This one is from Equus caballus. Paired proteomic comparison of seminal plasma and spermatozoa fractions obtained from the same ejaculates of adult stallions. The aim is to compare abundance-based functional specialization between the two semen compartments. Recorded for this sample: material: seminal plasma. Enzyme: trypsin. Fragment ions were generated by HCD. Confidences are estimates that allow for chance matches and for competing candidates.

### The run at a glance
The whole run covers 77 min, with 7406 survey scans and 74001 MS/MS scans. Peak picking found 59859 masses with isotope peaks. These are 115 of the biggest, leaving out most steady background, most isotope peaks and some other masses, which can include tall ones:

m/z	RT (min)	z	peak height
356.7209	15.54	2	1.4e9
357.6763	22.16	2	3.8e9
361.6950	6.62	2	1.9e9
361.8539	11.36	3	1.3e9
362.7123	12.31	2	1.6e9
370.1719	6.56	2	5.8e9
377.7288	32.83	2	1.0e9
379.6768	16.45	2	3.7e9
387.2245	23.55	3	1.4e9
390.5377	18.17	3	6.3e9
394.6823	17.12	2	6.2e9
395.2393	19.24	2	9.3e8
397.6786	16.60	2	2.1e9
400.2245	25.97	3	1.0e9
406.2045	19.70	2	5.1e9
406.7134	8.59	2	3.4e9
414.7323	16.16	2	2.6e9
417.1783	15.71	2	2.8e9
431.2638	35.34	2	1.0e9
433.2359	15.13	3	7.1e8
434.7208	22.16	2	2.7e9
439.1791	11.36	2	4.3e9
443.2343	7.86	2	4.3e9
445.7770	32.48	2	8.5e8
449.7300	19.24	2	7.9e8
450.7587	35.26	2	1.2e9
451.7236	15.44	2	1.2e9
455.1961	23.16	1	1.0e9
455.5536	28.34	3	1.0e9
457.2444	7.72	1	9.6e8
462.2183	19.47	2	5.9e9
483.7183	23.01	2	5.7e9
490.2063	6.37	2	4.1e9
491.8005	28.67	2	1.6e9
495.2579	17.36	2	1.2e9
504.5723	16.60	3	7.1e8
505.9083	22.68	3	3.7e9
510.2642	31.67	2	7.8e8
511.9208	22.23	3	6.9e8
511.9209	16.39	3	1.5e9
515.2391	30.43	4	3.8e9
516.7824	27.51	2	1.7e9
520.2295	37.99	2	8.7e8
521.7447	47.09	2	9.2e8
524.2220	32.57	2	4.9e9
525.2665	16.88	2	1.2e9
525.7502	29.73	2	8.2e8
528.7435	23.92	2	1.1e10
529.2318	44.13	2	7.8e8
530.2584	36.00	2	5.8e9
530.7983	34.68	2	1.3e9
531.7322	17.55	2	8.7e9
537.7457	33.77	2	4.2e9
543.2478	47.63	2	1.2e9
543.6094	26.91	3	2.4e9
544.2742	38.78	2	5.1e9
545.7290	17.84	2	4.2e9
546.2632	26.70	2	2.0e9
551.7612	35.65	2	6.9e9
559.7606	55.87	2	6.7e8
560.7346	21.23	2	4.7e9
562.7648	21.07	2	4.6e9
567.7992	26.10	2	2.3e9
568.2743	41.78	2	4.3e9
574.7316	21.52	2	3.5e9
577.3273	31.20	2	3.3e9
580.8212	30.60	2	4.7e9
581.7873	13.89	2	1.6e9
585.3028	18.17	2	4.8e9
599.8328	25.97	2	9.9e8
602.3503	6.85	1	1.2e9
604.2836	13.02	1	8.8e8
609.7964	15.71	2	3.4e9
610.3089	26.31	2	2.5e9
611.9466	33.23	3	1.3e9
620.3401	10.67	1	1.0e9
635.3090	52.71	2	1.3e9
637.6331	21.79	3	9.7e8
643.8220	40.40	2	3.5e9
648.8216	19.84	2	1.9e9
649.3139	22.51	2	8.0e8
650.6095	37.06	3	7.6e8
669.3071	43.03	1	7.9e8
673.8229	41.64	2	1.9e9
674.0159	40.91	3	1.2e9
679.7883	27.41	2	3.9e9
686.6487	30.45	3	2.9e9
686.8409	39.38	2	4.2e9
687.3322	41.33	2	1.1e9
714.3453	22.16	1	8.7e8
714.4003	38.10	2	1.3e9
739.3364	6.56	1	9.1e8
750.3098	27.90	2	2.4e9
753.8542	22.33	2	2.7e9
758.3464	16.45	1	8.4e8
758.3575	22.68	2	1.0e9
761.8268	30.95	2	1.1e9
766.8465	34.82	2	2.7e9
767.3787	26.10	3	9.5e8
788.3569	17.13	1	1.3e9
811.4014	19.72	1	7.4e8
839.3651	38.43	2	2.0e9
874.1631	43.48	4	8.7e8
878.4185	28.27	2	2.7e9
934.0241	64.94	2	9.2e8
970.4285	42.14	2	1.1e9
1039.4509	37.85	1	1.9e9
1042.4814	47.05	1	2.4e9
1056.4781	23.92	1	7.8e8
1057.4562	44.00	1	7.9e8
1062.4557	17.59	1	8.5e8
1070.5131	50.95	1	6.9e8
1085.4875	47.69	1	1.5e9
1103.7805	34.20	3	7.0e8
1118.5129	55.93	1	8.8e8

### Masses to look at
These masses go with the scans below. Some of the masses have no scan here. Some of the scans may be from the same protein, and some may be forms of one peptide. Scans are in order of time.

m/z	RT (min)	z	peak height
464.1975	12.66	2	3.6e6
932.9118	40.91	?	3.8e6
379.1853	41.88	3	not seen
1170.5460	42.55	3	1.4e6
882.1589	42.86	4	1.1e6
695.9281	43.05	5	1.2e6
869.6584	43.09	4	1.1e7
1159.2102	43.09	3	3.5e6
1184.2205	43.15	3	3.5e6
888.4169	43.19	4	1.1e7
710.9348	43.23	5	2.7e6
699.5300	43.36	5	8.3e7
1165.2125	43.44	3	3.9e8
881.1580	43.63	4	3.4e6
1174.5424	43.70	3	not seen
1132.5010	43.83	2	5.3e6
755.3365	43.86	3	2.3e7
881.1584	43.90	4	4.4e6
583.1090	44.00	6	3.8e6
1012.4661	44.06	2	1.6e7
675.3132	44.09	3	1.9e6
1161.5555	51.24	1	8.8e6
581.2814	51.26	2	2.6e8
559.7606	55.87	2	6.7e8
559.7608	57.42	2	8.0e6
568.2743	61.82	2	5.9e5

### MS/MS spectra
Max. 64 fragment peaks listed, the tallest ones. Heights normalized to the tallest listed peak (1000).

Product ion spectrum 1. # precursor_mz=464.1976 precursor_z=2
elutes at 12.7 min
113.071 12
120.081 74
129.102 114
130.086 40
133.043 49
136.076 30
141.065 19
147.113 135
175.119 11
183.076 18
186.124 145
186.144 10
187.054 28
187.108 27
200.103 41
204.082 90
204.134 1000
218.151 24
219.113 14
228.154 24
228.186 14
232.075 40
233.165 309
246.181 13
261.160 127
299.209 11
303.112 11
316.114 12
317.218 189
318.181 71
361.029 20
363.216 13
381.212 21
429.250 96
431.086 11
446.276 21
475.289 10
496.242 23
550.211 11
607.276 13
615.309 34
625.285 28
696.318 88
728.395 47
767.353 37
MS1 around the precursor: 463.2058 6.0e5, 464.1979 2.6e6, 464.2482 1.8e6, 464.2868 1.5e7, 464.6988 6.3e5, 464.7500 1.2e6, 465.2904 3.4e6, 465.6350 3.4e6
Fragment annotation: [(147.11, "y1"), (129.10, "y1-H2O"), (204.08, "a2"), (696.32, "y6"), (133.04, "a1"), (130.09, "y1-NH3"), (232.08, "b2"), (767.35, "y7"), (136.08, "Imm-Y"), (625.29, "y5"), (218.15, "y2"), (496.24, "y4"), (381.21, "y3"), (607.28, "y5-H2O"), (303.11, "b3")]
Assignment: C[+57.0215]AAEDYAK
Match confidence: 0.99

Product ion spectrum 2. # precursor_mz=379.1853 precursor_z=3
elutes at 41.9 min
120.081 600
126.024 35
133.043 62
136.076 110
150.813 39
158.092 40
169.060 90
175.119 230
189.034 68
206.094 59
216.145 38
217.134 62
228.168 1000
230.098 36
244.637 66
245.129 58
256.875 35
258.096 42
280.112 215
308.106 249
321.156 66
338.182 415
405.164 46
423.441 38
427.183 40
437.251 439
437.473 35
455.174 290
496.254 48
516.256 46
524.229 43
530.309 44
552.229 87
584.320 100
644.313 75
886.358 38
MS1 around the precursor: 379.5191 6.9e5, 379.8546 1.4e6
Fragment annotation: [(120.08, "Imm-F"), (437.25, "y3"), (338.18, "y2"), (455.17, "b3"), (308.11, "b2"), (175.12, "y1"), (280.11, "a2"), (136.08, "Imm-Y"), (584.32, "y4"), (552.23, "b4"), (321.16, "y2-NH3"), (217.13, "internal-FP-CO"), (133.04, "a1"), (245.13, "internal-FP"), (524.23, "a4"), (158.09, "y1-NH3"), (427.18, "a3")]
Assignment: C[+57.0215]FFPFVYR
Match confidence: 0.99

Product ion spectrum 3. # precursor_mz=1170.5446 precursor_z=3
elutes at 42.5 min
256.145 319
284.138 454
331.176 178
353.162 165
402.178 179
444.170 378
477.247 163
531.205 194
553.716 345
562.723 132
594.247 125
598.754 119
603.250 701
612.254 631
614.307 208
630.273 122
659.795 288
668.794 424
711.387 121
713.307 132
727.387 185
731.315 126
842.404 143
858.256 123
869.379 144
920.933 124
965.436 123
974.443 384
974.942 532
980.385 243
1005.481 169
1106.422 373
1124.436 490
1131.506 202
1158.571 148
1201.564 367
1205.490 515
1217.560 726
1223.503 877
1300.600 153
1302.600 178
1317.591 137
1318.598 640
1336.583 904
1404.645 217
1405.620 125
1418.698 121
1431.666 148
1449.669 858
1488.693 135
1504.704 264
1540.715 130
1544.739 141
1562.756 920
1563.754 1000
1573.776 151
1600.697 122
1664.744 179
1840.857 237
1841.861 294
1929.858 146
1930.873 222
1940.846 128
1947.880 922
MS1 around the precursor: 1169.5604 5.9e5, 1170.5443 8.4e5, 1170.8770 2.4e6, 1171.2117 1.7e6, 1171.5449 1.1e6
Fragment annotation: [(1563.75, "b14+i"), (1947.88, "y16"), (1562.76, "b14"), (1336.58, "b12"), (1223.50, "b11"), (1449.67, "b13"), (1217.56, "y10"), (603.25, "b11-H2O²⁺"), (1318.60, "y11"), (612.25, "b11²⁺"), (974.94, "y16²⁺+i"), (1205.49, "b11-H2O"), (1124.44, "b10"), (284.14, "internal-PW"), (668.79, "b12²⁺"), (974.44, "y16²⁺"), (444.17, "internal-PWC[+57.0215]"), (1106.42, "b10-H2O"), (553.72, "b10-H2O²⁺"), (256.15, "internal-PW-CO"), (1504.70, "y13"), (980.39, "b8"), (1930.87, "y16-NH3"), (614.31, "y5"), (531.21, "internal-PWC[+57.0215]S"), (727.39, "y6"), (402.18, "b3"), (1664.74, "y14"), (331.18, "y2-H2O"), (1005.48, "y8"), (477.25, "y4"), (1300.60, "y11-H2O"), (1431.67, "b13-H2O"), (1929.86, "y16-H2O"), (842.40, "y7"), (1544.74, "b14-H2O"), (562.72, "b10²⁺"), (731.32, "internal-PWC[+57.0215]SVT"), (965.44, "y16-H2O²⁺"), (630.27, "internal-PWC[+57.0215]SV")]
Assignment: TYHTC[+57.0215]TTDGSVLLIPWC[+57.0215]SVTPDYDLHGAW[+15.9949]K
Match confidence: 0.75
Next best: another sequence or form [0.25]

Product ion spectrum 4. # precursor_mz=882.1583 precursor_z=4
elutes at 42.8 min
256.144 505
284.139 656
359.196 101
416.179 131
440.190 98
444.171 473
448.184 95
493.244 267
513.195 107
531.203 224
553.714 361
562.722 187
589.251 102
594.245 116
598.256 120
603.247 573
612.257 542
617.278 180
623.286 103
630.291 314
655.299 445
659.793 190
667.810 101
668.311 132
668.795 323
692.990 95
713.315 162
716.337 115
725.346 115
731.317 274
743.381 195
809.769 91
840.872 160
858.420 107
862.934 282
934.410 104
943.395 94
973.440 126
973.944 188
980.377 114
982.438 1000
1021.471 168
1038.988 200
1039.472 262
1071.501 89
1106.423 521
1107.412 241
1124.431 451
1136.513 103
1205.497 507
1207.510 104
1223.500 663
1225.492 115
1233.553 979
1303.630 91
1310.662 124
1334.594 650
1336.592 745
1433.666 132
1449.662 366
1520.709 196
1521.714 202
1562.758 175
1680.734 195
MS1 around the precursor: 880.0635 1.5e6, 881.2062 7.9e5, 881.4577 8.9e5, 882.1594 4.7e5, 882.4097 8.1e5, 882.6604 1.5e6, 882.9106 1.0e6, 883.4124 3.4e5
Fragment annotation: [(982.44, "y16²⁺"), (1233.55, "y10"), (1336.59, "b12"), (1223.50, "b11"), (284.14, "internal-PW"), (1334.59, "y11"), (603.25, "b11-H2O²⁺"), (612.26, "b11²⁺"), (1106.42, "b10-H2O"), (1205.50, "b11-H2O"), (256.14, "internal-PW-CO"), (444.17, "internal-PWC[+57.0215]"), (1124.43, "b10"), (655.30, "y16³⁺"), (1449.66, "b13"), (553.71, "b10-H2O²⁺"), (668.80, "b12²⁺"), (630.29, "y5"), (731.32, "internal-PWC[+57.0215]SVT"), (493.24, "y4"), (531.20, "internal-PWC[+57.0215]S"), (1521.71, "y13+i"), (1038.99, "y17²⁺"), (1520.71, "y13"), (1680.73, "y14"), (743.38, "y6"), (659.79, "b12-H2O²⁺"), (973.94, "y16-H2O²⁺+i"), (562.72, "b10²⁺"), (617.28, "y10²⁺"), (1562.76, "b14"), (1021.47, "y8"), (840.87, "y14²⁺"), (1433.67, "y12"), (668.31, "y11²⁺+i"), (973.44, "y16-H2O²⁺"), (725.35, "b13²⁺"), (716.34, "b13-H2O²⁺"), (980.38, "b8"), (858.42, "y7"), (1136.51, "y9"), (667.81, "y11²⁺"), (448.18, "internal-C[+57.0215]SVT"), (692.99, "y17³⁺")]
Assignment: TYHTC[+57.0215]TTDGSVLLIPWC[+57.0215]SVTPDYDLHGAW[+31.9898]K
Match confidence: 0.85
Next best: another sequence or form [0.15]

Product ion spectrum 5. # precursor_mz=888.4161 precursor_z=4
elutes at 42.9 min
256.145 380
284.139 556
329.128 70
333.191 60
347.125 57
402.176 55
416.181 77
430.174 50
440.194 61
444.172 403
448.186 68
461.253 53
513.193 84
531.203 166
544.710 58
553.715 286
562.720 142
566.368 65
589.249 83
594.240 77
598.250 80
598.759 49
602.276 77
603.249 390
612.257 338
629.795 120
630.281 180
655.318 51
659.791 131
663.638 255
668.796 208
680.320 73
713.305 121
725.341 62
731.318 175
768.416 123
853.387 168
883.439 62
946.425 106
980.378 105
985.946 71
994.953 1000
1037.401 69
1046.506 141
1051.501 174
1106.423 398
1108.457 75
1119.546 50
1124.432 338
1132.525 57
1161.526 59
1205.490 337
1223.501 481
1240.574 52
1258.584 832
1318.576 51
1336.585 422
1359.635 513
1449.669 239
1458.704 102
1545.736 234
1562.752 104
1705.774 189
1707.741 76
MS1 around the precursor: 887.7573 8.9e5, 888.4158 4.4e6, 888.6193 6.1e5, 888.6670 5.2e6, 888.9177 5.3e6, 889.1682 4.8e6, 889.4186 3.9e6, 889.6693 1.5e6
Compared with scan 4, this peptide measures about 25.03 Da heavier. The peaks in common include that scan's b10²⁺, b11, b11²⁺, b12, b12²⁺, b13, b13²⁺ and b14. Moved by the same mass: that scan's y6 to 768.42, y7 to 883.44, y8 to 1046.51, y9 to 1161.53, y10 to 1258.58.
Fragment annotation: [(994.95, "y16²⁺"), (1258.58, "y10"), (284.14, "internal-PW"), (1359.64, "y11"), (1223.50, "b11"), (1336.59, "b12"), (444.17, "internal-PWC[+57.0215]"), (1106.42, "b10-H2O"), (603.25, "b11-H2O²⁺"), (256.15, "internal-PW-CO"), (612.26, "b11²⁺"), (1124.43, "b10"), (1205.49, "b11-H2O"), (553.72, "b10-H2O²⁺"), (663.64, "y16³⁺"), (1449.67, "b13"), (1545.74, "y13"), (668.80, "b12²⁺"), (1705.77, "y14"), (731.32, "internal-PWC[+57.0215]SVT"), (1051.50, "y17²⁺"), (853.39, "y14²⁺"), (531.20, "internal-PWC[+57.0215]S"), (562.72, "b10²⁺"), (1046.51, "y8"), (659.79, "b12-H2O²⁺"), (768.42, "y6"), (629.80, "y10²⁺"), (946.43, "y15²⁺"), (980.38, "b8"), (1562.75, "b14"), (1458.70, "y12"), (680.32, "y11²⁺"), (985.95, "y16-H2O²⁺"), (1037.40, "b9"), (448.19, "internal-C[+57.0215]SVT"), (725.34, "b13²⁺"), (883.44, "y7"), (333.19, "y2"), (1161.53, "y9"), (402.18, "b3"), (461.25, "y4"), (1240.57, "y10-H2O"), (1318.58, "b12-H2O")]
Assignment: TYHTC[+57.0215]TTDGSVLLIPWC[+57.0215]SVTPDYDLH[+57.0215]GAWK
Match confidence: 0.70
Next best: another sequence or form [0.30]

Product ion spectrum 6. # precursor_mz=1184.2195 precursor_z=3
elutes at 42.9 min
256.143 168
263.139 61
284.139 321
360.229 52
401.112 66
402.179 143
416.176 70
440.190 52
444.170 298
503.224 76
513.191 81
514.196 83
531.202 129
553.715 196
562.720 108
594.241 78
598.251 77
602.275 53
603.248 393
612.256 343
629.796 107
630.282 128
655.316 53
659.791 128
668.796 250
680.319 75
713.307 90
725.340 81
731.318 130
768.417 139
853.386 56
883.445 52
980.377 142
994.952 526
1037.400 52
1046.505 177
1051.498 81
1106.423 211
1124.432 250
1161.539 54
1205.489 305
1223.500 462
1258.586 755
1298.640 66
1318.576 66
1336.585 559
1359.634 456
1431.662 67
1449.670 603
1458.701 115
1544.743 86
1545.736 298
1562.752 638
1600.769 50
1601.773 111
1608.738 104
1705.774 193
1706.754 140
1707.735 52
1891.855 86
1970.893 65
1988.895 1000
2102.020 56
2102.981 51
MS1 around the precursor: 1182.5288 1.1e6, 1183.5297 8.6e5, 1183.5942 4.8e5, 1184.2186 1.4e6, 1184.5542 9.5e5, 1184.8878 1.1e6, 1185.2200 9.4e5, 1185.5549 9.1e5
Relative to scan 4, the neutral mass is about 25.03 Da heavier. Shared peaks include that scan's b10²⁺, b11, b11²⁺, b12, b12²⁺, b13, b13²⁺ and b14. Shifted by that mass: that scan's y6 to 768.42, y7 to 883.45, y8 to 1046.51, y9 to 1161.54, y10 to 1258.59.
Fragment annotation: [(1988.90, "y16"), (1258.59, "y10"), (1562.75, "b14"), (1449.67, "b13"), (1336.59, "b12"), (994.95, "y16²⁺"), (1223.50, "b11"), (1359.63, "y11"), (603.25, "b11-H2O²⁺"), (612.26, "b11²⁺"), (284.14, "internal-PW"), (1205.49, "b11-H2O"), (1545.74, "y13"), (444.17, "internal-PWC[+57.0215]"), (668.80, "b12²⁺"), (1124.43, "b10"), (1106.42, "b10-H2O"), (553.72, "b10-H2O²⁺"), (1705.77, "y14"), (1046.51, "y8"), (256.14, "internal-PW-CO"), (402.18, "b3"), (980.38, "b8"), (768.42, "y6"), (731.32, "internal-PWC[+57.0215]SVT"), (531.20, "internal-PWC[+57.0215]S"), (659.79, "b12-H2O²⁺"), (1458.70, "y12"), (562.72, "b10²⁺"), (629.80, "y10²⁺"), (1544.74, "b14-H2O"), (1891.86, "y15"), (725.34, "b13²⁺"), (1051.50, "y17²⁺"), (503.22, "b4"), (680.32, "y11²⁺"), (1431.66, "b13-H2O"), (1318.58, "b12-H2O"), (1970.89, "y16-H2O"), (853.39, "y14²⁺"), (1161.54, "y9"), (883.45, "y7"), (1037.40, "b9")]
Assignment: TYHTC[+57.0215]TTDGSVLLIPWC[+57.0215]SVTPDYDLH[+57.0215]GAWK
Match confidence: 0.60
Next best: TYHTC[+57.0215]TTDGSVLLIPWC[+57.0215]SVTPDYDLHGAWK[+57.0215] [0.10]; another sequence or form [0.30]
Same sequence; the site is what is uncertain.

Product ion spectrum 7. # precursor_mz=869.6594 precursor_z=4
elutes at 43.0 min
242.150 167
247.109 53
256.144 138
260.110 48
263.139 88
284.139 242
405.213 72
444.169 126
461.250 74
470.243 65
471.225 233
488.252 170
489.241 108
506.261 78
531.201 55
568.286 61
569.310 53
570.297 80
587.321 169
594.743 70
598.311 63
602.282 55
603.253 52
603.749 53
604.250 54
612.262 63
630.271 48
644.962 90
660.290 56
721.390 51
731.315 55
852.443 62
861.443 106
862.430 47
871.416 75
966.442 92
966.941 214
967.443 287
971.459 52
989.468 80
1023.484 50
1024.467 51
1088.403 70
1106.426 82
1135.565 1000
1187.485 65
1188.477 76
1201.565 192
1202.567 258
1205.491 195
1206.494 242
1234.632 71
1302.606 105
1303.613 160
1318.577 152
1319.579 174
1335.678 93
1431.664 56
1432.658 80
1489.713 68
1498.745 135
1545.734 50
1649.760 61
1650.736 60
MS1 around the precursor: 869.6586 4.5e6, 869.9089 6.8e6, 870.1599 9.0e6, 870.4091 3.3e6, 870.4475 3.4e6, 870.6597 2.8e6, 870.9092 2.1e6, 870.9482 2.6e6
Fragment annotation: [(1202.57, "y10+i"), (1206.49, "b11+i"), (1205.49, "b11"), (1201.57, "y10"), (1319.58, "b12+i"), (1303.61, "y11+i"), (1318.58, "b12"), (1302.61, "y11"), (966.44, "y16²⁺"), (1106.43, "b10"), (1432.66, "b13+i"), (461.25, "y4"), (1088.40, "b10-H2O"), (1187.49, "b11-H2O"), (598.31, "y5"), (1431.66, "b13"), (604.25, "b11²⁺+2i"), (247.11, "b2-H2O"), (603.75, "b11²⁺+i"), (603.25, "b11²⁺"), (971.46, "y8-H2O")]
Assignment: TYHTC[+57.0215]TTD[-18.0106]GSVLLIPWC[+57.0215]SVTPDYDLHGAWK
Match confidence: 0.10
Next best: T[-18.0106]YHTC[+57.0215]TTDGSVLLIPWC[+57.0215]SVTPDYDLHGAWK [0.05]; TYHTC[+57.0215]TT[-18.0106]DGSVLLIPWC[+57.0215]SVTPDYDLHGAWK [0.05]; TYHTC[+57.0215]T[-18.0106]TDGSVLLIPWC[+57.0215]SVTPDYDLHGAWK [0.05]; another sequence or form [0.75]
Same sequence; the site is what is uncertain.

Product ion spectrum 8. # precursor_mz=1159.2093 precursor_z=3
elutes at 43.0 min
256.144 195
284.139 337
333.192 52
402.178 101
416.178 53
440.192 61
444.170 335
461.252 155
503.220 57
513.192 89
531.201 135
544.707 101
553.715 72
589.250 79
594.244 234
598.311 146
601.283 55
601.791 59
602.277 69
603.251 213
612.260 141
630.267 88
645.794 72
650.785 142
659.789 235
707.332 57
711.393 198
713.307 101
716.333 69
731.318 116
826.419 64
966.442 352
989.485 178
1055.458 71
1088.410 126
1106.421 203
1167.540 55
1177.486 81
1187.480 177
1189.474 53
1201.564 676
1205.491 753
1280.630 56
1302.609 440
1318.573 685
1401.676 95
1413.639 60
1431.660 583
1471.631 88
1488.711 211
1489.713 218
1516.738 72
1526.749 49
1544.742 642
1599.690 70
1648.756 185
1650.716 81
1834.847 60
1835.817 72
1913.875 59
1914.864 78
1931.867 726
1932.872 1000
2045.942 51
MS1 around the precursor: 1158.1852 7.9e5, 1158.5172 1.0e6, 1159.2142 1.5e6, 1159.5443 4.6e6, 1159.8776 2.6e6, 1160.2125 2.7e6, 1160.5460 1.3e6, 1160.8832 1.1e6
Fragment annotation: [(1932.87, "y16+i"), (1205.49, "b11"), (1931.87, "y16"), (1318.57, "b12"), (1201.56, "y10"), (1544.74, "b14"), (1431.66, "b13"), (1302.61, "y11"), (966.44, "y16²⁺"), (284.14, "internal-PW"), (444.17, "internal-PWC[+57.0215]"), (659.79, "b12²⁺"), (594.24, "b11-H2O²⁺"), (1489.71, "y13+i"), (603.25, "b11²⁺"), (1488.71, "y13"), (1106.42, "b10"), (711.39, "y6"), (256.14, "internal-PW-CO"), (1648.76, "y14"), (989.49, "y8"), (1187.48, "b11-H2O"), (461.25, "y4"), (598.31, "y5"), (650.79, "b12-H2O²⁺"), (531.20, "internal-PWC[+57.0215]S"), (1088.41, "b10-H2O"), (731.32, "internal-PWC[+57.0215]SVT"), (544.71, "b10-H2O²⁺"), (402.18, "b3"), (1401.68, "y12"), (630.27, "internal-PWC[+57.0215]SV"), (1914.86, "y16-NH3"), (553.72, "b10²⁺"), (1516.74, "a14"), (716.33, "b13²⁺"), (826.42, "y7"), (1413.64, "b13-H2O"), (1913.88, "y16-H2O"), (707.33, "b13-H2O²⁺"), (503.22, "b4"), (601.28, "y10²⁺"), (333.19, "y2")]
Assignment: TYHTC[+57.0215]TTD[-18.0106]GSVLLIPWC[+57.0215]SVTPDYDLHGAWK
Match confidence: 0.25
Next best: TYHTC[+57.0215]TT[-18.0106]DGSVLLIPWC[+57.0215]SVTPDYDLHGAWK [0.20]; TYHTC[+57.0215]T[-18.0106]TDGSVLLIPWC[+57.0215]SVTPDYDLHGAWK [0.20]; TYHTC[+57.0215]TTDGS[-18.0106]VLLIPWC[+57.0215]SVTPDYDLHGAWK [0.15]; another sequence or form [0.20]
Same sequence; the site is what is uncertain.

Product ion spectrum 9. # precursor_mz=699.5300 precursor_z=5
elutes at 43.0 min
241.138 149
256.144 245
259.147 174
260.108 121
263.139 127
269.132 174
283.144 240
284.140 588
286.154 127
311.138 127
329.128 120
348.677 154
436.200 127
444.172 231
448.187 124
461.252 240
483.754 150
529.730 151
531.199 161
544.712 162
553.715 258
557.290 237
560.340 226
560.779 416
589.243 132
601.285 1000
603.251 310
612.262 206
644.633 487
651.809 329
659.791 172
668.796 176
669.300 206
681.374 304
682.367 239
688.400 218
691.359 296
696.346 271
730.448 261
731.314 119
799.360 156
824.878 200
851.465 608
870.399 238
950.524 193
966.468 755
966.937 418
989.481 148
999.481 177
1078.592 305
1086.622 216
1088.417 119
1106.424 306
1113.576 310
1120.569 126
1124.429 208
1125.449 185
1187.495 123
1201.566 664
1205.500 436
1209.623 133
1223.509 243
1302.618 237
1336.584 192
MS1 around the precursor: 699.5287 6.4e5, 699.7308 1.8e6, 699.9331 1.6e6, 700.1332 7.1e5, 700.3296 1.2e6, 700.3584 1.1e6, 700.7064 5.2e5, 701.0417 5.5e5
Against scan 4, this peptide measures about 31.99 Da lighter. Recurring here: scan 4's b10, b11, b11²⁺, b12 and b12²⁺. Moved by the same mass, divided by the ion's charge: scan 4's y4 to 461.25, y8 to 989.48, y10 to 1201.57, y10²⁺ to 601.29, y11 to 1302.62.
Fragment annotation: [(601.29, "y10²⁺"), (1201.57, "y10"), (644.63, "y16³⁺"), (1205.50, "b11-H2O"), (651.81, "y11²⁺"), (603.25, "b11-H2O²⁺"), (1106.42, "b10-H2O"), (553.72, "b10-H2O²⁺"), (1223.51, "b11"), (461.25, "y4"), (1302.62, "y11"), (444.17, "internal-PWC[+57.0215]"), (1124.43, "b10"), (669.30, "b12²⁺+i"), (612.26, "b11²⁺"), (824.88, "y14²⁺"), (1336.58, "b12"), (668.80, "b12²⁺"), (659.79, "b12-H2O²⁺"), (531.20, "internal-PWC[+57.0215]S"), (989.48, "y8"), (448.19, "internal-C[+57.0215]SVT")]
Assignment: TYHTC[+57.0215]TTDGSVLLIPWC[+57.0215]SVTPDYDLHGAWK
Match confidence: 0.90

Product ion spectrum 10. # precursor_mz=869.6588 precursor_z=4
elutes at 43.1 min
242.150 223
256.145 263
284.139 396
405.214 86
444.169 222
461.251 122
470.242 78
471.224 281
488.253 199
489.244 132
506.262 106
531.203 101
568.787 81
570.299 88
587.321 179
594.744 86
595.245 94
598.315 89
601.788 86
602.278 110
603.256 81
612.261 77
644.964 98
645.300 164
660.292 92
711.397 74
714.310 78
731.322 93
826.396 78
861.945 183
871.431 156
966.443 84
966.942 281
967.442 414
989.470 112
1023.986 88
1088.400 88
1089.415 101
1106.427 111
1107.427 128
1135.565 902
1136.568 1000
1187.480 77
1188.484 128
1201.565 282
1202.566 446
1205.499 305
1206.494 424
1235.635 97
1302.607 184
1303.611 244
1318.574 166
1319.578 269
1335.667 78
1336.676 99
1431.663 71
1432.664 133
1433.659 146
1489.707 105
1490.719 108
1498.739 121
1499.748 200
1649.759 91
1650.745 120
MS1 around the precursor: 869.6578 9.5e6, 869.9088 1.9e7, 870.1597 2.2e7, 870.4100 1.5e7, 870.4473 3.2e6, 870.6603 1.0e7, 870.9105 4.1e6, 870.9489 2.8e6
Fragment annotation: [(1206.49, "b11+i"), (1205.50, "b11"), (1201.57, "y10"), (1303.61, "y11+i"), (1302.61, "y11"), (1318.57, "b12"), (1107.43, "b10+i"), (461.25, "y4"), (1106.43, "b10"), (598.32, "y5"), (1088.40, "b10-H2O"), (966.44, "y16²⁺"), (603.26, "b11²⁺"), (1187.48, "b11-H2O"), (711.40, "y6"), (1431.66, "b13")]
Assignment: TYHTC[+57.0215]TTD[-18.0106]GSVLLIPWC[+57.0215]SVTPDYDLHGAWK
Match confidence: 0.10
Next best: TYHTC[+57.0215]TT[-18.0106]DGSVLLIPWC[+57.0215]SVTPDYDLHGAWK [0.05]; TYHTC[+57.0215]T[-18.0106]TDGSVLLIPWC[+57.0215]SVTPDYDLHGAWK [0.05]; T[-18.0106]YHTC[+57.0215]TTDGSVLLIPWC[+57.0215]SVTPDYDLHGAWK [0.05]; another sequence or form [0.75]
Same sequence; the site is what is uncertain.

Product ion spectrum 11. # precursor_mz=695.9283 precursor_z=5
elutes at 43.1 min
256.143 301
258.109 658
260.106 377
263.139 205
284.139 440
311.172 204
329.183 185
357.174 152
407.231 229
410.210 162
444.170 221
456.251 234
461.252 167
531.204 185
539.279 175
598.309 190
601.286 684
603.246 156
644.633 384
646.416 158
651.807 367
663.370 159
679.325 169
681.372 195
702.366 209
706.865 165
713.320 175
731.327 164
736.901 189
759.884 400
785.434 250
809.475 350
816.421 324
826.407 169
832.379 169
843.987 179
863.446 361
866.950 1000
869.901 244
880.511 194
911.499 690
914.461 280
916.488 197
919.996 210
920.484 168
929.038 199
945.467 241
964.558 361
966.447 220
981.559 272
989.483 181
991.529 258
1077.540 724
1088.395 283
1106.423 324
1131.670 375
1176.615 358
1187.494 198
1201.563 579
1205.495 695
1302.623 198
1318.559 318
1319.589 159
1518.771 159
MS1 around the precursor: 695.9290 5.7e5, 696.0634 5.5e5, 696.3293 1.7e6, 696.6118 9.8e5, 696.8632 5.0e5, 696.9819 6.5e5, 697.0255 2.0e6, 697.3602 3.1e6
Fragment annotation: [(1205.50, "b11"), (601.29, "y10²⁺"), (1201.56, "y10"), (644.63, "y16³⁺"), (651.81, "y11²⁺"), (1176.62, "y20-H2O²⁺"), (1106.42, "b10"), (1318.56, "b12"), (1088.40, "b10-H2O"), (444.17, "internal-PWC[+57.0215]"), (966.45, "y16²⁺"), (1302.62, "y11"), (1187.49, "b11-H2O"), (598.31, "y5"), (531.20, "internal-PWC[+57.0215]S"), (989.48, "y8"), (826.41, "y7"), (461.25, "y4"), (603.25, "b11²⁺")]
Assignment: TYHTC[+57.0215]TTD[-18.0106]GSVLLIPWC[+57.0215]SVTPDYDLHGAWK
Match confidence: 0.10
Next best: TYHTC[+57.0215]TT[-18.0106]DGSVLLIPWC[+57.0215]SVTPDYDLHGAWK [0.05]; T[-18.0106]YHTC[+57.0215]TTDGSVLLIPWC[+57.0215]SVTPDYDLHGAWK [0.05]; TYHT[-18.0106]C[+57.0215]TTDGSVLLIPWC[+57.0215]SVTPDYDLHGAWK [0.05]; another sequence or form [0.75]
Same sequence; the site is what is uncertain.

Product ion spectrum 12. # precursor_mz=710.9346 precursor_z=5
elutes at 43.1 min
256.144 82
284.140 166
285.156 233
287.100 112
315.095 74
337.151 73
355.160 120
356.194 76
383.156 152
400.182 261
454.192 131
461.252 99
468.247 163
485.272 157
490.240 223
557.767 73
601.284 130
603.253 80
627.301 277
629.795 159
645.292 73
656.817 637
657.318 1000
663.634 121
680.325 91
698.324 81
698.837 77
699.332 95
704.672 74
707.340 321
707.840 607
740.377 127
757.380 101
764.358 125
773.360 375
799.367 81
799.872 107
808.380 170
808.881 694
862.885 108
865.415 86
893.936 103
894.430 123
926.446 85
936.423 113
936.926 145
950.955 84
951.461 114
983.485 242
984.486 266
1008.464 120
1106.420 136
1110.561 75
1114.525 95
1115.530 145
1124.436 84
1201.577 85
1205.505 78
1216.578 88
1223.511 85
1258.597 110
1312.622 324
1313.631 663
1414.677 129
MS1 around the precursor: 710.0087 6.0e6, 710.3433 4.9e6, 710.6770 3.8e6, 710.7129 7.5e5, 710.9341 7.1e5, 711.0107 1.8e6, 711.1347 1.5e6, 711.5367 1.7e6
Fragment annotation: [(773.36, "y13²⁺"), (707.34, "precursor-H2O⁵⁺"), (629.80, "y10²⁺"), (1106.42, "b10-H2O"), (764.36, "y13-H2O²⁺"), (663.63, "y16³⁺"), (1258.60, "y10"), (461.25, "y4"), (680.33, "y11²⁺"), (865.42, "y7-H2O"), (1223.51, "b11"), (1124.44, "b10"), (603.25, "b11-H2O²⁺"), (1205.51, "b11-H2O")]
Assignment: TYHTC[+57.0215]TTDGSVLLIPWC[+57.0215]SVTPDYDLH[+57.0215]GAWK
Match confidence: 0.25
Next best: TYHTC[+57.0215]TTDGSVLLIPWC[+57.0215]SVTPD[+57.0215]YDLHGAWK [0.05]; TYHTC[+57.0215]TTDGSVLLIPWC[+57.0215]SVTPDYD[+57.0215]LHGAWK [0.05]; another sequence or form [0.65]
Same sequence; the site is what is uncertain.

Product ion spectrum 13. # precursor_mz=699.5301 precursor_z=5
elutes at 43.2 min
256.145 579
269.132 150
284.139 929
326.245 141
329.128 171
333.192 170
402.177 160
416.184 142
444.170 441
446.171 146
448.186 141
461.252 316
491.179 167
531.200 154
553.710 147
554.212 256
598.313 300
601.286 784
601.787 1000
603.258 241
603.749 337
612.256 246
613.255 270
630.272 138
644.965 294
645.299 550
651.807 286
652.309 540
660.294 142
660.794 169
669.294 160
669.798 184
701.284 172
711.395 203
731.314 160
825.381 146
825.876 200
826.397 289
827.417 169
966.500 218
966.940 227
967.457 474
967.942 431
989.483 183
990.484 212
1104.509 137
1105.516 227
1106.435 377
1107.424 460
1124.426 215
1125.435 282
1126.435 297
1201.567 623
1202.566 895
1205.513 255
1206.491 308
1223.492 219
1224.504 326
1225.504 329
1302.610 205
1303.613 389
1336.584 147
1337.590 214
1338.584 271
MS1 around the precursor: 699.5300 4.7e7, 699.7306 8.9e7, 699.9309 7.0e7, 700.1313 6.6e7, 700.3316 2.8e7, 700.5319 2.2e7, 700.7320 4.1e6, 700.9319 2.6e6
Same precursor as scan 9 and at about the same time. The peaks in common include that scan's b11²⁺, b12, y4, y8, y10, y10²⁺, y11 and y11²⁺.
Fragment annotation: [(601.79, "y10²⁺+i"), (1202.57, "y10+i"), (601.29, "y10²⁺"), (1201.57, "y10"), (444.17, "internal-PWC[+57.0215]"), (1225.50, "b11+2i"), (1224.50, "b11+i"), (461.25, "y4"), (598.31, "y5"), (1126.44, "b10+2i"), (651.81, "y11²⁺"), (1125.44, "b10+i"), (1338.58, "b12+2i"), (612.26, "b11²⁺"), (1223.49, "b11"), (1124.43, "b10"), (1337.59, "b12+i"), (990.48, "y8+i"), (1302.61, "y11"), (711.40, "y6"), (989.48, "y8"), (333.19, "y2"), (491.18, "internal-PDYD"), (402.18, "b3"), (731.31, "internal-PWC[+57.0215]SVT"), (531.20, "internal-PWC[+57.0215]S"), (553.71, "b10-H2O²⁺"), (1336.58, "b12"), (448.19, "internal-C[+57.0215]SVT"), (326.25, "internal-VLL"), (630.27, "internal-PWC[+57.0215]SV"), (1104.51, "y9")]
Assignment: TYHTC[+57.0215]TTDGSVLLIPWC[+57.0215]SVTPDYDLHGAWK
Match confidence: 0.90

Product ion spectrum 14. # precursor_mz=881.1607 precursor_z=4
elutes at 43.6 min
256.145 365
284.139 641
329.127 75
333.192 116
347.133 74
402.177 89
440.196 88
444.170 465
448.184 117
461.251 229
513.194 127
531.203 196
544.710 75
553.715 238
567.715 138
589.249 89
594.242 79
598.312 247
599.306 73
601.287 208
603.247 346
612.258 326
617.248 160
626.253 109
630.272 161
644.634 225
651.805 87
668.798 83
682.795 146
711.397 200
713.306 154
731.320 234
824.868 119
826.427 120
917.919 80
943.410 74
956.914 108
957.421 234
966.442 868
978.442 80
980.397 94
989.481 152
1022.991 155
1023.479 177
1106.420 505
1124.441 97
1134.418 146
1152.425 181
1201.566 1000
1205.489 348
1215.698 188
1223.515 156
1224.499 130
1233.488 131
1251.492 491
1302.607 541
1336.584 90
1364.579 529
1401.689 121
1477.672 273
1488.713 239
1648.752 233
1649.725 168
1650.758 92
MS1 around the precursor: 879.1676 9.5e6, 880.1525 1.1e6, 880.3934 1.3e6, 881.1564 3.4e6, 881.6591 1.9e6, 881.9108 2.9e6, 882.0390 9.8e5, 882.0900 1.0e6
Fragment annotation: [(1201.57, "y10"), (966.44, "y16²⁺"), (284.14, "internal-PW"), (1302.61, "y11"), (1364.58, "b12"), (1251.49, "b11"), (444.17, "internal-PWC[+57.0215]"), (256.15, "internal-PW-CO"), (1477.67, "b13"), (598.31, "y5"), (1488.71, "y13"), (957.42, "y16-H2O²⁺"), (731.32, "internal-PWC[+57.0215]SVT"), (1648.75, "y14"), (461.25, "y4"), (644.63, "y16³⁺"), (601.29, "y10²⁺"), (711.40, "y6"), (531.20, "internal-PWC[+57.0215]S"), (1152.43, "b10"), (630.27, "internal-PWC[+57.0215]SV"), (617.25, "b11-H2O²⁺"), (1022.99, "y17²⁺"), (989.48, "y8"), (1134.42, "b10-H2O"), (682.80, "b12²⁺"), (567.72, "b10-H2O²⁺"), (1233.49, "b11-H2O"), (1401.69, "y12"), (826.43, "y7"), (824.87, "y14²⁺"), (448.18, "internal-C[+57.0215]SVT"), (333.19, "y2"), (626.25, "b11²⁺"), (1124.44, "a10"), (980.40, "b8"), (1336.58, "a12"), (402.18, "b3"), (651.81, "y11²⁺"), (917.92, "y15²⁺")]
Assignment: TYHTC[+57.0215]TTDGS[+27.9949]VLLIPWC[+57.0215]SVTPDYDLHGAWK
Match confidence: 0.40
Next best: TYHT[+27.9949]C[+57.0215]TTDGSVLLIPWC[+57.0215]SVTPDYDLHGAWK [0.15]; TYHTC[+57.0215]T[+27.9949]TDGSVLLIPWC[+57.0215]SVTPDYDLHGAWK [0.15]; TYHTC[+57.0215]TT[+27.9949]DGSVLLIPWC[+57.0215]SVTPDYDLHGAWK [0.15]; another sequence or form [0.15]
Same sequence; the site is what is uncertain.

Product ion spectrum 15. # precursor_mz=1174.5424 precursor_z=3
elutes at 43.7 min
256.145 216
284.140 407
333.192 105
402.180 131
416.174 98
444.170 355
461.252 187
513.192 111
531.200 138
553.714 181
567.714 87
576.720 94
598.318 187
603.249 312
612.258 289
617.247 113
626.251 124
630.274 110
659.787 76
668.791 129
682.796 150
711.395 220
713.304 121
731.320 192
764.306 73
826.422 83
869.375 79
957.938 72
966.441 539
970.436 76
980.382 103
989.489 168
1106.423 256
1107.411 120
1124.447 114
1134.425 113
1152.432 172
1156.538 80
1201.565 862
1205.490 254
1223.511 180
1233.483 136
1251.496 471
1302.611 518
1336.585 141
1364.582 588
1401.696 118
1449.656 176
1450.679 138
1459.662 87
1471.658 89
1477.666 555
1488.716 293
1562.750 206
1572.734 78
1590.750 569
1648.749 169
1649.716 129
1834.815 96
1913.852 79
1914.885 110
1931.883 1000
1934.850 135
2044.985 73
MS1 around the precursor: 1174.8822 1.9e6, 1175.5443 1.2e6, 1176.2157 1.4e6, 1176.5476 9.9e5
Against scan 13, the neutral mass is about 27.99 Da heavier. Shared peaks include that scan's b3, y2, y4, y5, y6, y8, y10 and y11. Moved by the same mass, divided by the ion's charge: scan 13's b10 to 1152.43, b11 to 1251.50, b11²⁺ to 626.25, b12 to 1364.58.
Fragment annotation: [(1931.88, "y16"), (1201.57, "y10"), (1364.58, "b12"), (1590.75, "b14"), (1477.67, "b13"), (966.44, "y16²⁺"), (1302.61, "y11"), (1251.50, "b11"), (284.14, "internal-PW"), (444.17, "internal-PWC[+57.0215]"), (1488.72, "y13"), (711.40, "y6"), (256.15, "internal-PW-CO"), (1562.75, "a14"), (731.32, "internal-PWC[+57.0215]SVT"), (461.25, "y4"), (598.32, "y5"), (1223.51, "a11"), (1152.43, "b10"), (1648.75, "y14"), (989.49, "y8"), (682.80, "b12²⁺"), (1336.59, "a12"), (531.20, "internal-PWC[+57.0215]S"), (1233.48, "b11-H2O"), (402.18, "b3"), (626.25, "b11²⁺"), (1401.70, "y12"), (1134.43, "b10-H2O"), (617.25, "b11-H2O²⁺"), (630.27, "internal-PWC[+57.0215]SV"), (333.19, "y2"), (980.38, "b8"), (1834.82, "y15"), (576.72, "b10²⁺"), (567.71, "b10-H2O²⁺"), (1459.66, "b13-H2O"), (826.42, "y7"), (1913.85, "y16-H2O"), (1572.73, "b14-H2O"), (2044.99, "y17"), (764.31, "b6"), (957.94, "y16-NH3²⁺")]
Assignment: TYHTC[+57.0215]TTDGS[+27.9949]VLLIPWC[+57.0215]SVTPDYDLHGAWK
Match confidence: 0.80
Next best: TYHTC[+57.0215]TT[+27.9949]DGSVLLIPWC[+57.0215]SVTPDYDLHGAWK [0.05]; another sequence or form [0.15]
Same sequence; the site is what is uncertain.

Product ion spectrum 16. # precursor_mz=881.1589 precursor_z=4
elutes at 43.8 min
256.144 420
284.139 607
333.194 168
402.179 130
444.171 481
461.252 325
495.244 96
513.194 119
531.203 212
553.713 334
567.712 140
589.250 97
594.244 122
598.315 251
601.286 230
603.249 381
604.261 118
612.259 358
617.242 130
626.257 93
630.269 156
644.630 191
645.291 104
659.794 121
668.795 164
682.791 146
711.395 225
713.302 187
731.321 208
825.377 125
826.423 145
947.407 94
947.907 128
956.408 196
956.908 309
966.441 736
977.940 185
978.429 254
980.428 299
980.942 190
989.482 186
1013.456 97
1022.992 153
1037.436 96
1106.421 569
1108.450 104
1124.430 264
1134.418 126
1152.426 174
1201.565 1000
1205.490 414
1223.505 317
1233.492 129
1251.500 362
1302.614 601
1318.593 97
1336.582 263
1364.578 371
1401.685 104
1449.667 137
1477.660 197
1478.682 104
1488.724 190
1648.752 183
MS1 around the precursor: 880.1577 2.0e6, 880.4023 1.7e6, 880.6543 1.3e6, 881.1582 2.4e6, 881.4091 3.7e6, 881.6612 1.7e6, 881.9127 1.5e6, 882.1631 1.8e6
Fragment annotation: [(1201.57, "y10"), (966.44, "y16²⁺"), (284.14, "internal-PW"), (1302.61, "y11"), (444.17, "internal-PWC[+57.0215]"), (256.14, "internal-PW-CO"), (1364.58, "b12"), (1251.50, "b11"), (461.25, "y4"), (1223.51, "a11"), (1124.43, "a10"), (1336.58, "a12"), (598.32, "y5"), (601.29, "y10²⁺"), (711.40, "y6"), (531.20, "internal-PWC[+57.0215]S"), (731.32, "internal-PWC[+57.0215]SVT"), (1477.66, "b13"), (644.63, "y16³⁺"), (1488.72, "y13"), (989.48, "y8"), (1648.75, "y14"), (1152.43, "b10"), (333.19, "y2"), (630.27, "internal-PWC[+57.0215]SV"), (1022.99, "y17²⁺"), (682.79, "b12²⁺"), (826.42, "y7"), (567.71, "b10-H2O²⁺"), (1449.67, "a13"), (617.24, "b11-H2O²⁺"), (402.18, "b3"), (1233.49, "b11-H2O"), (1134.42, "b10-H2O"), (604.26, "internal-PDYDL"), (1401.69, "y12"), (495.24, "y8²⁺"), (626.26, "b11²⁺")]
Assignment: TYHTC[+57.0215]TTDGS[+27.9949]VLLIPWC[+57.0215]SVTPDYDLHGAWK
Match confidence: 0.20
Next best: TYHT[+27.9949]C[+57.0215]TTDGSVLLIPWC[+57.0215]SVTPDYDLHGAWK [0.20]; TYHTC[+57.0215]T[+27.9949]TDGSVLLIPWC[+57.0215]SVTPDYDLHGAWK [0.20]; TYHTC[+57.0215]TT[+27.9949]DGSVLLIPWC[+57.0215]SVTPDYDLHGAWK [0.20]; another sequence or form [0.20]
Same sequence; the site is what is uncertain.

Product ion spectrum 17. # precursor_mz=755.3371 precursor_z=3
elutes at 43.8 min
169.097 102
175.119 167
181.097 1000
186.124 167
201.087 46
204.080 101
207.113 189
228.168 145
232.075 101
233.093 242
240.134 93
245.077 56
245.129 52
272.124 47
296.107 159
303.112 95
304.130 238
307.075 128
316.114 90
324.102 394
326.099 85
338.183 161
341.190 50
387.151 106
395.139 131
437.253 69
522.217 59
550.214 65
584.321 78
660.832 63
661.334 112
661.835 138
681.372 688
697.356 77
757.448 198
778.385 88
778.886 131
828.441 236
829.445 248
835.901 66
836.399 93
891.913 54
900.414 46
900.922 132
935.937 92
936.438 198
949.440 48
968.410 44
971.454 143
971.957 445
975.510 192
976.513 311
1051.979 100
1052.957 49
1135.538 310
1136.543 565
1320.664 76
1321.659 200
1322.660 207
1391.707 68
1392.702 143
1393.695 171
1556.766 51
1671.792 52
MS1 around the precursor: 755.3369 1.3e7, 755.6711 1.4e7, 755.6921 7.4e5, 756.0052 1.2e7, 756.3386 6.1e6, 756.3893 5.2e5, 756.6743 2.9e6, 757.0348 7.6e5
Relative to scan 2, this peptide measures about 1128.46 Da heavier. The peaks in common include scan 2's y1, y2, y3 and y4.
Fragment annotation: [(681.37, "y5"), (324.10, "b2"), (1135.54, "y8"), (829.45, "y6+i"), (828.44, "y6"), (975.51, "y7"), (175.12, "y1"), (338.18, "y2"), (296.11, "a2"), (395.14, "b3"), (387.15, "internal-AAED"), (303.11, "internal-C[+57.0215]AA"), (316.11, "internal-AED"), (584.32, "y4"), (1320.66, "y9"), (437.25, "y3"), (1391.71, "y10"), (660.83, "y9²⁺"), (341.19, "y5²⁺"), (272.12, "internal-AAE")]
Assignment: YC[+57.0215]AAEDYAK[+57.0215]C[+57.0215]FFPFVYR
Match confidence: 0.90

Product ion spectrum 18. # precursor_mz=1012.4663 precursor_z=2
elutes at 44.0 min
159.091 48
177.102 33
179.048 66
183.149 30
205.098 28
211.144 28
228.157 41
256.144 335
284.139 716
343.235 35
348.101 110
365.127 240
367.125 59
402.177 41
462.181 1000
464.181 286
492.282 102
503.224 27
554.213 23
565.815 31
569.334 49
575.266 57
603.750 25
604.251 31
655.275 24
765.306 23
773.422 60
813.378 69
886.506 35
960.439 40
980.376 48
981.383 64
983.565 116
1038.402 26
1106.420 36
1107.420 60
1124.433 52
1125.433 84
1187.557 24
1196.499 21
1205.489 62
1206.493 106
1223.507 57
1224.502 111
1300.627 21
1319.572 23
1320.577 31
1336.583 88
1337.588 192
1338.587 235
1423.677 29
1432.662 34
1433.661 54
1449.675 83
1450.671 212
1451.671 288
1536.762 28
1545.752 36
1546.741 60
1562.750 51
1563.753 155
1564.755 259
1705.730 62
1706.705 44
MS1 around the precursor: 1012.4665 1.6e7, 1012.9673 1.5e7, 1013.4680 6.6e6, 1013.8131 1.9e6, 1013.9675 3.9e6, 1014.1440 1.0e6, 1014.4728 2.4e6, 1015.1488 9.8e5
Compared with scan 9, this peptide measures about 1469.70 Da lighter. Recurring here: that scan's b10, b11 and b12.
Fragment annotation: [(462.18, "y3"), (464.18, "internal-TC[+57.0215]TT"), (365.13, "y2"), (1336.58, "b12"), (1449.68, "b13"), (179.05, "y1"), (1205.49, "b11-H2O"), (575.27, "y4"), (1223.51, "b11"), (1124.43, "b10"), (1562.75, "b14"), (159.09, "Imm-W"), (980.38, "b8"), (402.18, "b3"), (1106.42, "b10-H2O"), (503.22, "b4")]
Assignment: TYHTC[+57.0215]TTDGSVLLIPWC[+57.0215]
Match confidence: 0.99

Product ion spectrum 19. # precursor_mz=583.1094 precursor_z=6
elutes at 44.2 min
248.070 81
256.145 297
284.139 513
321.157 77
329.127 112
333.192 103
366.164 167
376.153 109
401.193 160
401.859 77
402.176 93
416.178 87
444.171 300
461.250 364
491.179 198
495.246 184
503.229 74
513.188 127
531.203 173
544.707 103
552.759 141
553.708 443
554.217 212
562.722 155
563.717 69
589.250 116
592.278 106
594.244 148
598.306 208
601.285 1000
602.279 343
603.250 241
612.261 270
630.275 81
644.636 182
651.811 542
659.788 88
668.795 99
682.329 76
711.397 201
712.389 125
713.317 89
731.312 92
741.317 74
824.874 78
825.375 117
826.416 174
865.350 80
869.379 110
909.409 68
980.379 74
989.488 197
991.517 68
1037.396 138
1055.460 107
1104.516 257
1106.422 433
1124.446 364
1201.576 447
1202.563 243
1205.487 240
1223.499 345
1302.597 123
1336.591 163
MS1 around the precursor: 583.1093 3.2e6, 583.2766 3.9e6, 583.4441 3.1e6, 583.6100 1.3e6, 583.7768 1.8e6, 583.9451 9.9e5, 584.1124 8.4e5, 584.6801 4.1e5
Same neutral mass as scan 9, at another charge. The peaks in common include that scan's y4, y8, y10, y10²⁺, y11, y11²⁺, y14²⁺ and y16³⁺.
Fragment annotation: [(601.29, "y10²⁺"), (651.81, "y11²⁺"), (284.14, "internal-PW"), (1201.58, "y10"), (553.71, "b10-H2O²⁺"), (1106.42, "b10-H2O"), (1124.45, "b10"), (461.25, "y4"), (1223.50, "b11"), (444.17, "internal-PWC[+57.0215]"), (256.15, "internal-PW-CO"), (612.26, "b11²⁺"), (1104.52, "y9"), (603.25, "b11-H2O²⁺"), (1205.49, "b11-H2O"), (598.31, "y5"), (711.40, "y6"), (491.18, "internal-PDYD"), (989.49, "y8"), (495.25, "y8²⁺"), (644.64, "y16³⁺"), (826.42, "y7"), (531.20, "internal-PWC[+57.0215]S"), (1336.59, "b12"), (401.19, "y10³⁺"), (562.72, "b10²⁺"), (552.76, "y9²⁺"), (1037.40, "b9"), (1302.60, "y11"), (825.38, "y14²⁺+i"), (376.15, "internal-PDY"), (592.28, "y10-H2O²⁺"), (333.19, "y2"), (668.80, "b12²⁺"), (402.18, "b3"), (659.79, "b12-H2O²⁺"), (630.28, "internal-PWC[+57.0215]SV"), (248.07, "internal-C[+57.0215]S"), (865.35, "b7"), (824.87, "y14²⁺"), (682.33, "y17³⁺"), (741.32, "internal-PDYDLH"), (503.23, "b4"), (980.38, "b8"), (909.41, "y15-NH3²⁺")]
Assignment: TYHTC[+57.0215]TTDGSVLLIPWC[+57.0215]SVTPDYDLHGAWK
Match confidence: 0.99

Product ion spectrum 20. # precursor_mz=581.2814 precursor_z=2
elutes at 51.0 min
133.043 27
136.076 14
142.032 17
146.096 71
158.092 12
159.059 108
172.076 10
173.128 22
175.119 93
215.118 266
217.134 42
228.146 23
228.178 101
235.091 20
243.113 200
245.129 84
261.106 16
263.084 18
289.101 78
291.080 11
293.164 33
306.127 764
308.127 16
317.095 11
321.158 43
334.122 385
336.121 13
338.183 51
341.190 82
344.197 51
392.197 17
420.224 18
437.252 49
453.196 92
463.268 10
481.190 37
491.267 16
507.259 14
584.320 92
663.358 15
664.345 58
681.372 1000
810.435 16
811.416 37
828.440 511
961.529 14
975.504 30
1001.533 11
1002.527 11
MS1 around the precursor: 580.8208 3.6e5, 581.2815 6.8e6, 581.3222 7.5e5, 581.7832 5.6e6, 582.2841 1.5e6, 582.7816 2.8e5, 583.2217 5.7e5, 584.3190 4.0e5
Against scan 2, this peptide measures about 26.01 Da heavier. Shared peaks include that scan's y1, y2, y3 and y4. Shifted by that mass: that scan's b2 to 334.12, b3 to 481.19.
Fragment annotation: [(681.37, "y5"), (306.13, "a2"), (828.44, "y6"), (334.12, "b2"), (159.06, "a1"), (175.12, "y1"), (584.32, "y4"), (453.20, "a3"), (245.13, "internal-FP"), (341.19, "y5²⁺"), (664.35, "y5-NH3"), (338.18, "y2"), (344.20, "internal-PFV"), (437.25, "y3"), (321.16, "y2-NH3"), (217.13, "internal-FP-CO"), (481.19, "b3"), (811.42, "y6-NH3"), (975.50, "y7"), (133.04, "Imm-C(cam)"), (420.22, "y3-NH3"), (392.20, "internal-FFP"), (491.27, "internal-FPFV"), (136.08, "Imm-Y"), (507.26, "internal-PFVY"), (158.09, "y1-NH3")]
Assignment: [+26.0157]-C[+57.0215]FFPFVYR
Match confidence: 0.85
Next best: another sequence or form [0.15]

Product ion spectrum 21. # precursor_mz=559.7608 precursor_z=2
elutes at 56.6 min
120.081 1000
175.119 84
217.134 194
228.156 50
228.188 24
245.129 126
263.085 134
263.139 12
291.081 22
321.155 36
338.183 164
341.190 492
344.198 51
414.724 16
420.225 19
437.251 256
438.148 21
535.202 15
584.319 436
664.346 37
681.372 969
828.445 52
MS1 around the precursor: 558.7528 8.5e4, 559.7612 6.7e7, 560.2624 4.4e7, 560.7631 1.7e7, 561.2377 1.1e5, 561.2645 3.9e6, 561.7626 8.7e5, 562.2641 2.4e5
Relative to scan 2, the neutral mass is about 17.03 Da lighter. Shared peaks include that scan's y1, y2, y3 and y4. Moved by the same mass: that scan's b2 to 291.08, b3 to 438.15, b4 to 535.20.
Fragment annotation: [(120.08, "Imm-F"), (681.37, "y5"), (341.19, "y5²⁺"), (584.32, "y4"), (437.25, "y3"), (217.13, "internal-FP-CO"), (338.18, "y2"), (263.09, "a2"), (245.13, "internal-FP"), (175.12, "y1"), (828.45, "y6"), (344.20, "internal-PFV"), (664.35, "y5-NH3"), (321.16, "y2-NH3"), (291.08, "b2"), (438.15, "b3"), (420.23, "y3-NH3"), (414.72, "y6²⁺"), (535.20, "b4"), (263.14, "internal-VY")]
Assignment: C[+39.9949]FFPFVYR
Match confidence: 0.75
Next best: another sequence or form [0.25]

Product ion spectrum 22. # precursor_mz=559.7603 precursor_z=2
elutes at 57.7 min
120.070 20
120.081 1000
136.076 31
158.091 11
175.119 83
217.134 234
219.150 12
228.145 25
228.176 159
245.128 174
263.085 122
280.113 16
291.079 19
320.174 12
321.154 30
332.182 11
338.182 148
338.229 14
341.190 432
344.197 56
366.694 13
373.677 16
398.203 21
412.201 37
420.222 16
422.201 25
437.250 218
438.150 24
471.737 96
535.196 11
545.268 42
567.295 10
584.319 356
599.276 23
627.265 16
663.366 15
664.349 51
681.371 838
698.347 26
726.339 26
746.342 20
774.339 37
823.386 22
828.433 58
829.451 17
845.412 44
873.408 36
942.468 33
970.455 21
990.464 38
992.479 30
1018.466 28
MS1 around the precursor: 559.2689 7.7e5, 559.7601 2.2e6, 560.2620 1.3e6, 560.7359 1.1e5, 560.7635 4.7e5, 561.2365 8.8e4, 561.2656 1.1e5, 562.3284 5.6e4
Compared with scan 2, the neutral mass is about 17.03 Da lighter. The peaks in common include scan 2's y1, y2, y3 and y4. Moved by the same mass: scan 2's b2 to 291.08, b3 to 438.15, b4 to 535.20.
Fragment annotation: [(120.08, "Imm-F"), (681.37, "y5"), (341.19, "y5²⁺"), (584.32, "y4"), (217.13, "internal-FP-CO"), (437.25, "y3"), (245.13, "internal-FP"), (338.18, "y2"), (263.09, "a2"), (175.12, "y1"), (828.43, "y6"), (344.20, "internal-PFV"), (664.35, "y5-NH3"), (136.08, "Imm-Y"), (321.15, "y2-NH3"), (438.15, "b3"), (291.08, "b2"), (420.22, "y3-NH3"), (320.17, "y2-H2O"), (158.09, "y1-NH3"), (535.20, "b4"), (567.30, "y4-NH3")]
Assignment: C[+39.9949]FFPFVYR
Match confidence: 0.75
Next best: another sequence or form [0.25]

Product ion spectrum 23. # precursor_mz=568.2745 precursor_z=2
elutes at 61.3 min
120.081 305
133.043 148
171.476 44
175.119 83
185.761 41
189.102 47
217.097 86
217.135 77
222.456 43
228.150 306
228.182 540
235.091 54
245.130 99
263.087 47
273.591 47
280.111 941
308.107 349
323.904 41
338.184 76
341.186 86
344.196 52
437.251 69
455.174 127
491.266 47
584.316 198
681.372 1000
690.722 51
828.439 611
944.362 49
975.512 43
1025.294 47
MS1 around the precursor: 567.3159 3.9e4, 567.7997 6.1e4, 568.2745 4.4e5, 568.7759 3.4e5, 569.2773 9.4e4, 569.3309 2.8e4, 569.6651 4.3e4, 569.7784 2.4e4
The same neutral mass as scan 2, in a different charge state, but 19 min later. Recurring here: that scan's b2, b3, y1, y2, y3 and y4.
Fragment annotation: [(681.37, "y5"), (280.11, "a2"), (828.44, "y6"), (308.11, "b2"), (120.08, "Imm-F"), (584.32, "y4"), (133.04, "a1"), (455.17, "b3"), (245.13, "internal-FP"), (341.19, "y5²⁺"), (175.12, "y1"), (217.14, "internal-FP-CO"), (338.18, "y2"), (437.25, "y3"), (344.20, "internal-PFV"), (491.27, "internal-FPFV"), (975.51, "y7")]
Assignment: C[+57.0215]FFPFVYR
Match confidence: 0.99

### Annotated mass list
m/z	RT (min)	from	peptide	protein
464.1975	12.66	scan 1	C[+57.0215]AAEDYAK	Fibronectin type-II domain-containing protein (A0A3Q2HNU3)
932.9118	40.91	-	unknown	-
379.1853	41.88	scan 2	C[+57.0215]FFPFVYR	Fibronectin type-II domain-containing protein (A0A3Q2HNU3)
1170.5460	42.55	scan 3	TYHTC[+57.0215]TTDGSVLLIPWC[+57.0215]SVTPDYDLHGAW[+15.9949]K (uncertain)	Fibronectin type-II domain-containing protein (A0A3Q2HNU3), if the peptide is right
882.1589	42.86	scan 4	TYHTC[+57.0215]TTDGSVLLIPWC[+57.0215]SVTPDYDLHGAW[+31.9898]K	Fibronectin type-II domain-containing protein (A0A3Q2HNU3)
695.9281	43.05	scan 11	TYHTC[+57.0215]TTD[-18.0106]GSVLLIPWC[+57.0215]SVTPDYDLHGAWK (only a guess)	Fibronectin type-II domain-containing protein (A0A3Q2HNU3), if the peptide is right
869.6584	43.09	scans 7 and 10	TYHTC[+57.0215]TTD[-18.0106]GSVLLIPWC[+57.0215]SVTPDYDLHGAWK (only a guess)	Fibronectin type-II domain-containing protein (A0A3Q2HNU3), if the peptide is right
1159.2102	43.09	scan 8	TYHTC[+57.0215]TTD[-18.0106]GSVLLIPWC[+57.0215]SVTPDYDLHGAWK (site uncertain)	Fibronectin type-II domain-containing protein (A0A3Q2HNU3)
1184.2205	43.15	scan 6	TYHTC[+57.0215]TTDGSVLLIPWC[+57.0215]SVTPDYDLH[+57.0215]GAWK (uncertain)	Fibronectin type-II domain-containing protein (A0A3Q2HNU3), if the peptide is right
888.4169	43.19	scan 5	TYHTC[+57.0215]TTDGSVLLIPWC[+57.0215]SVTPDYDLH[+57.0215]GAWK (uncertain)	Fibronectin type-II domain-containing protein (A0A3Q2HNU3), if the peptide is right
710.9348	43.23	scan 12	TYHTC[+57.0215]TTDGSVLLIPWC[+57.0215]SVTPDYDLH[+57.0215]GAWK (only a guess)	Fibronectin type-II domain-containing protein (A0A3Q2HNU3), if the peptide is right
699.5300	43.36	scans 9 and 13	TYHTC[+57.0215]TTDGSVLLIPWC[+57.0215]SVTPDYDLHGAWK	Fibronectin type-II domain-containing protein (A0A3Q2HNU3)
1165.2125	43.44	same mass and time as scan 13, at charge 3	TYHTC[+57.0215]TTDGSVLLIPWC[+57.0215]SVTPDYDLHGAWK	Fibronectin type-II domain-containing protein (A0A3Q2HNU3)
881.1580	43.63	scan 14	TYHTC[+57.0215]TTDGS[+27.9949]VLLIPWC[+57.0215]SVTPDYDLHGAWK (site uncertain)	Fibronectin type-II domain-containing protein (A0A3Q2HNU3)
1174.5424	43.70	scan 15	TYHTC[+57.0215]TTDGS[+27.9949]VLLIPWC[+57.0215]SVTPDYDLHGAWK (site uncertain)	Fibronectin type-II domain-containing protein (A0A3Q2HNU3)
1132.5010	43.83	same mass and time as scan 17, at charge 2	YC[+57.0215]AAEDYAK[+57.0215]C[+57.0215]FFPFVYR	Fibronectin type-II domain-containing protein (A0A3Q2HNU3)
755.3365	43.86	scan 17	YC[+57.0215]AAEDYAK[+57.0215]C[+57.0215]FFPFVYR	Fibronectin type-II domain-containing protein (A0A3Q2HNU3)
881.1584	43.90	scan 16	TYHTC[+57.0215]TTDGS[+27.9949]VLLIPWC[+57.0215]SVTPDYDLHGAWK (site uncertain)	Fibronectin type-II domain-containing protein (A0A3Q2HNU3)
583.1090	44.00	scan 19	TYHTC[+57.0215]TTDGSVLLIPWC[+57.0215]SVTPDYDLHGAWK	Fibronectin type-II domain-containing protein (A0A3Q2HNU3)
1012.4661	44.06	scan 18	TYHTC[+57.0215]TTDGSVLLIPWC[+57.0215]	Fibronectin type-II domain-containing protein (A0A3Q2HNU3)
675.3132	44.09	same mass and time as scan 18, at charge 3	TYHTC[+57.0215]TTDGSVLLIPWC[+57.0215]	Fibronectin type-II domain-containing protein (A0A3Q2HNU3)
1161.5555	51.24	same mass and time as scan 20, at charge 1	[+26.0157]-C[+57.0215]FFPFVYR	Fibronectin type-II domain-containing protein (A0A3Q2HNU3)
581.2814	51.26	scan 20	[+26.0157]-C[+57.0215]FFPFVYR	Fibronectin type-II domain-containing protein (A0A3Q2HNU3)
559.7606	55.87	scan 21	C[+39.9949]FFPFVYR (uncertain)	Fibronectin type-II domain-containing protein (A0A3Q2HNU3), if the peptide is right
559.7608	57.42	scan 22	C[+39.9949]FFPFVYR (uncertain)	Fibronectin type-II domain-containing protein (A0A3Q2HNU3), if the peptide is right
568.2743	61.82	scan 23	C[+57.0215]FFPFVYR	Fibronectin type-II domain-containing protein (A0A3Q2HNU3)

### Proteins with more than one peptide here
- Scans 1, 2, 4, 8, 9, 13, 14, 15, 16, 17, 18, 19, 20 and 23: 5 peptides of Fibronectin type-II domain-containing protein (LOC100070087, A0A3Q2HNU3). These scans cover residues 80-96 and 99-128 of its 131 residues. Scans 3, 5, 6, 7, 10, 11, 12, 21 and 22 may belong here too.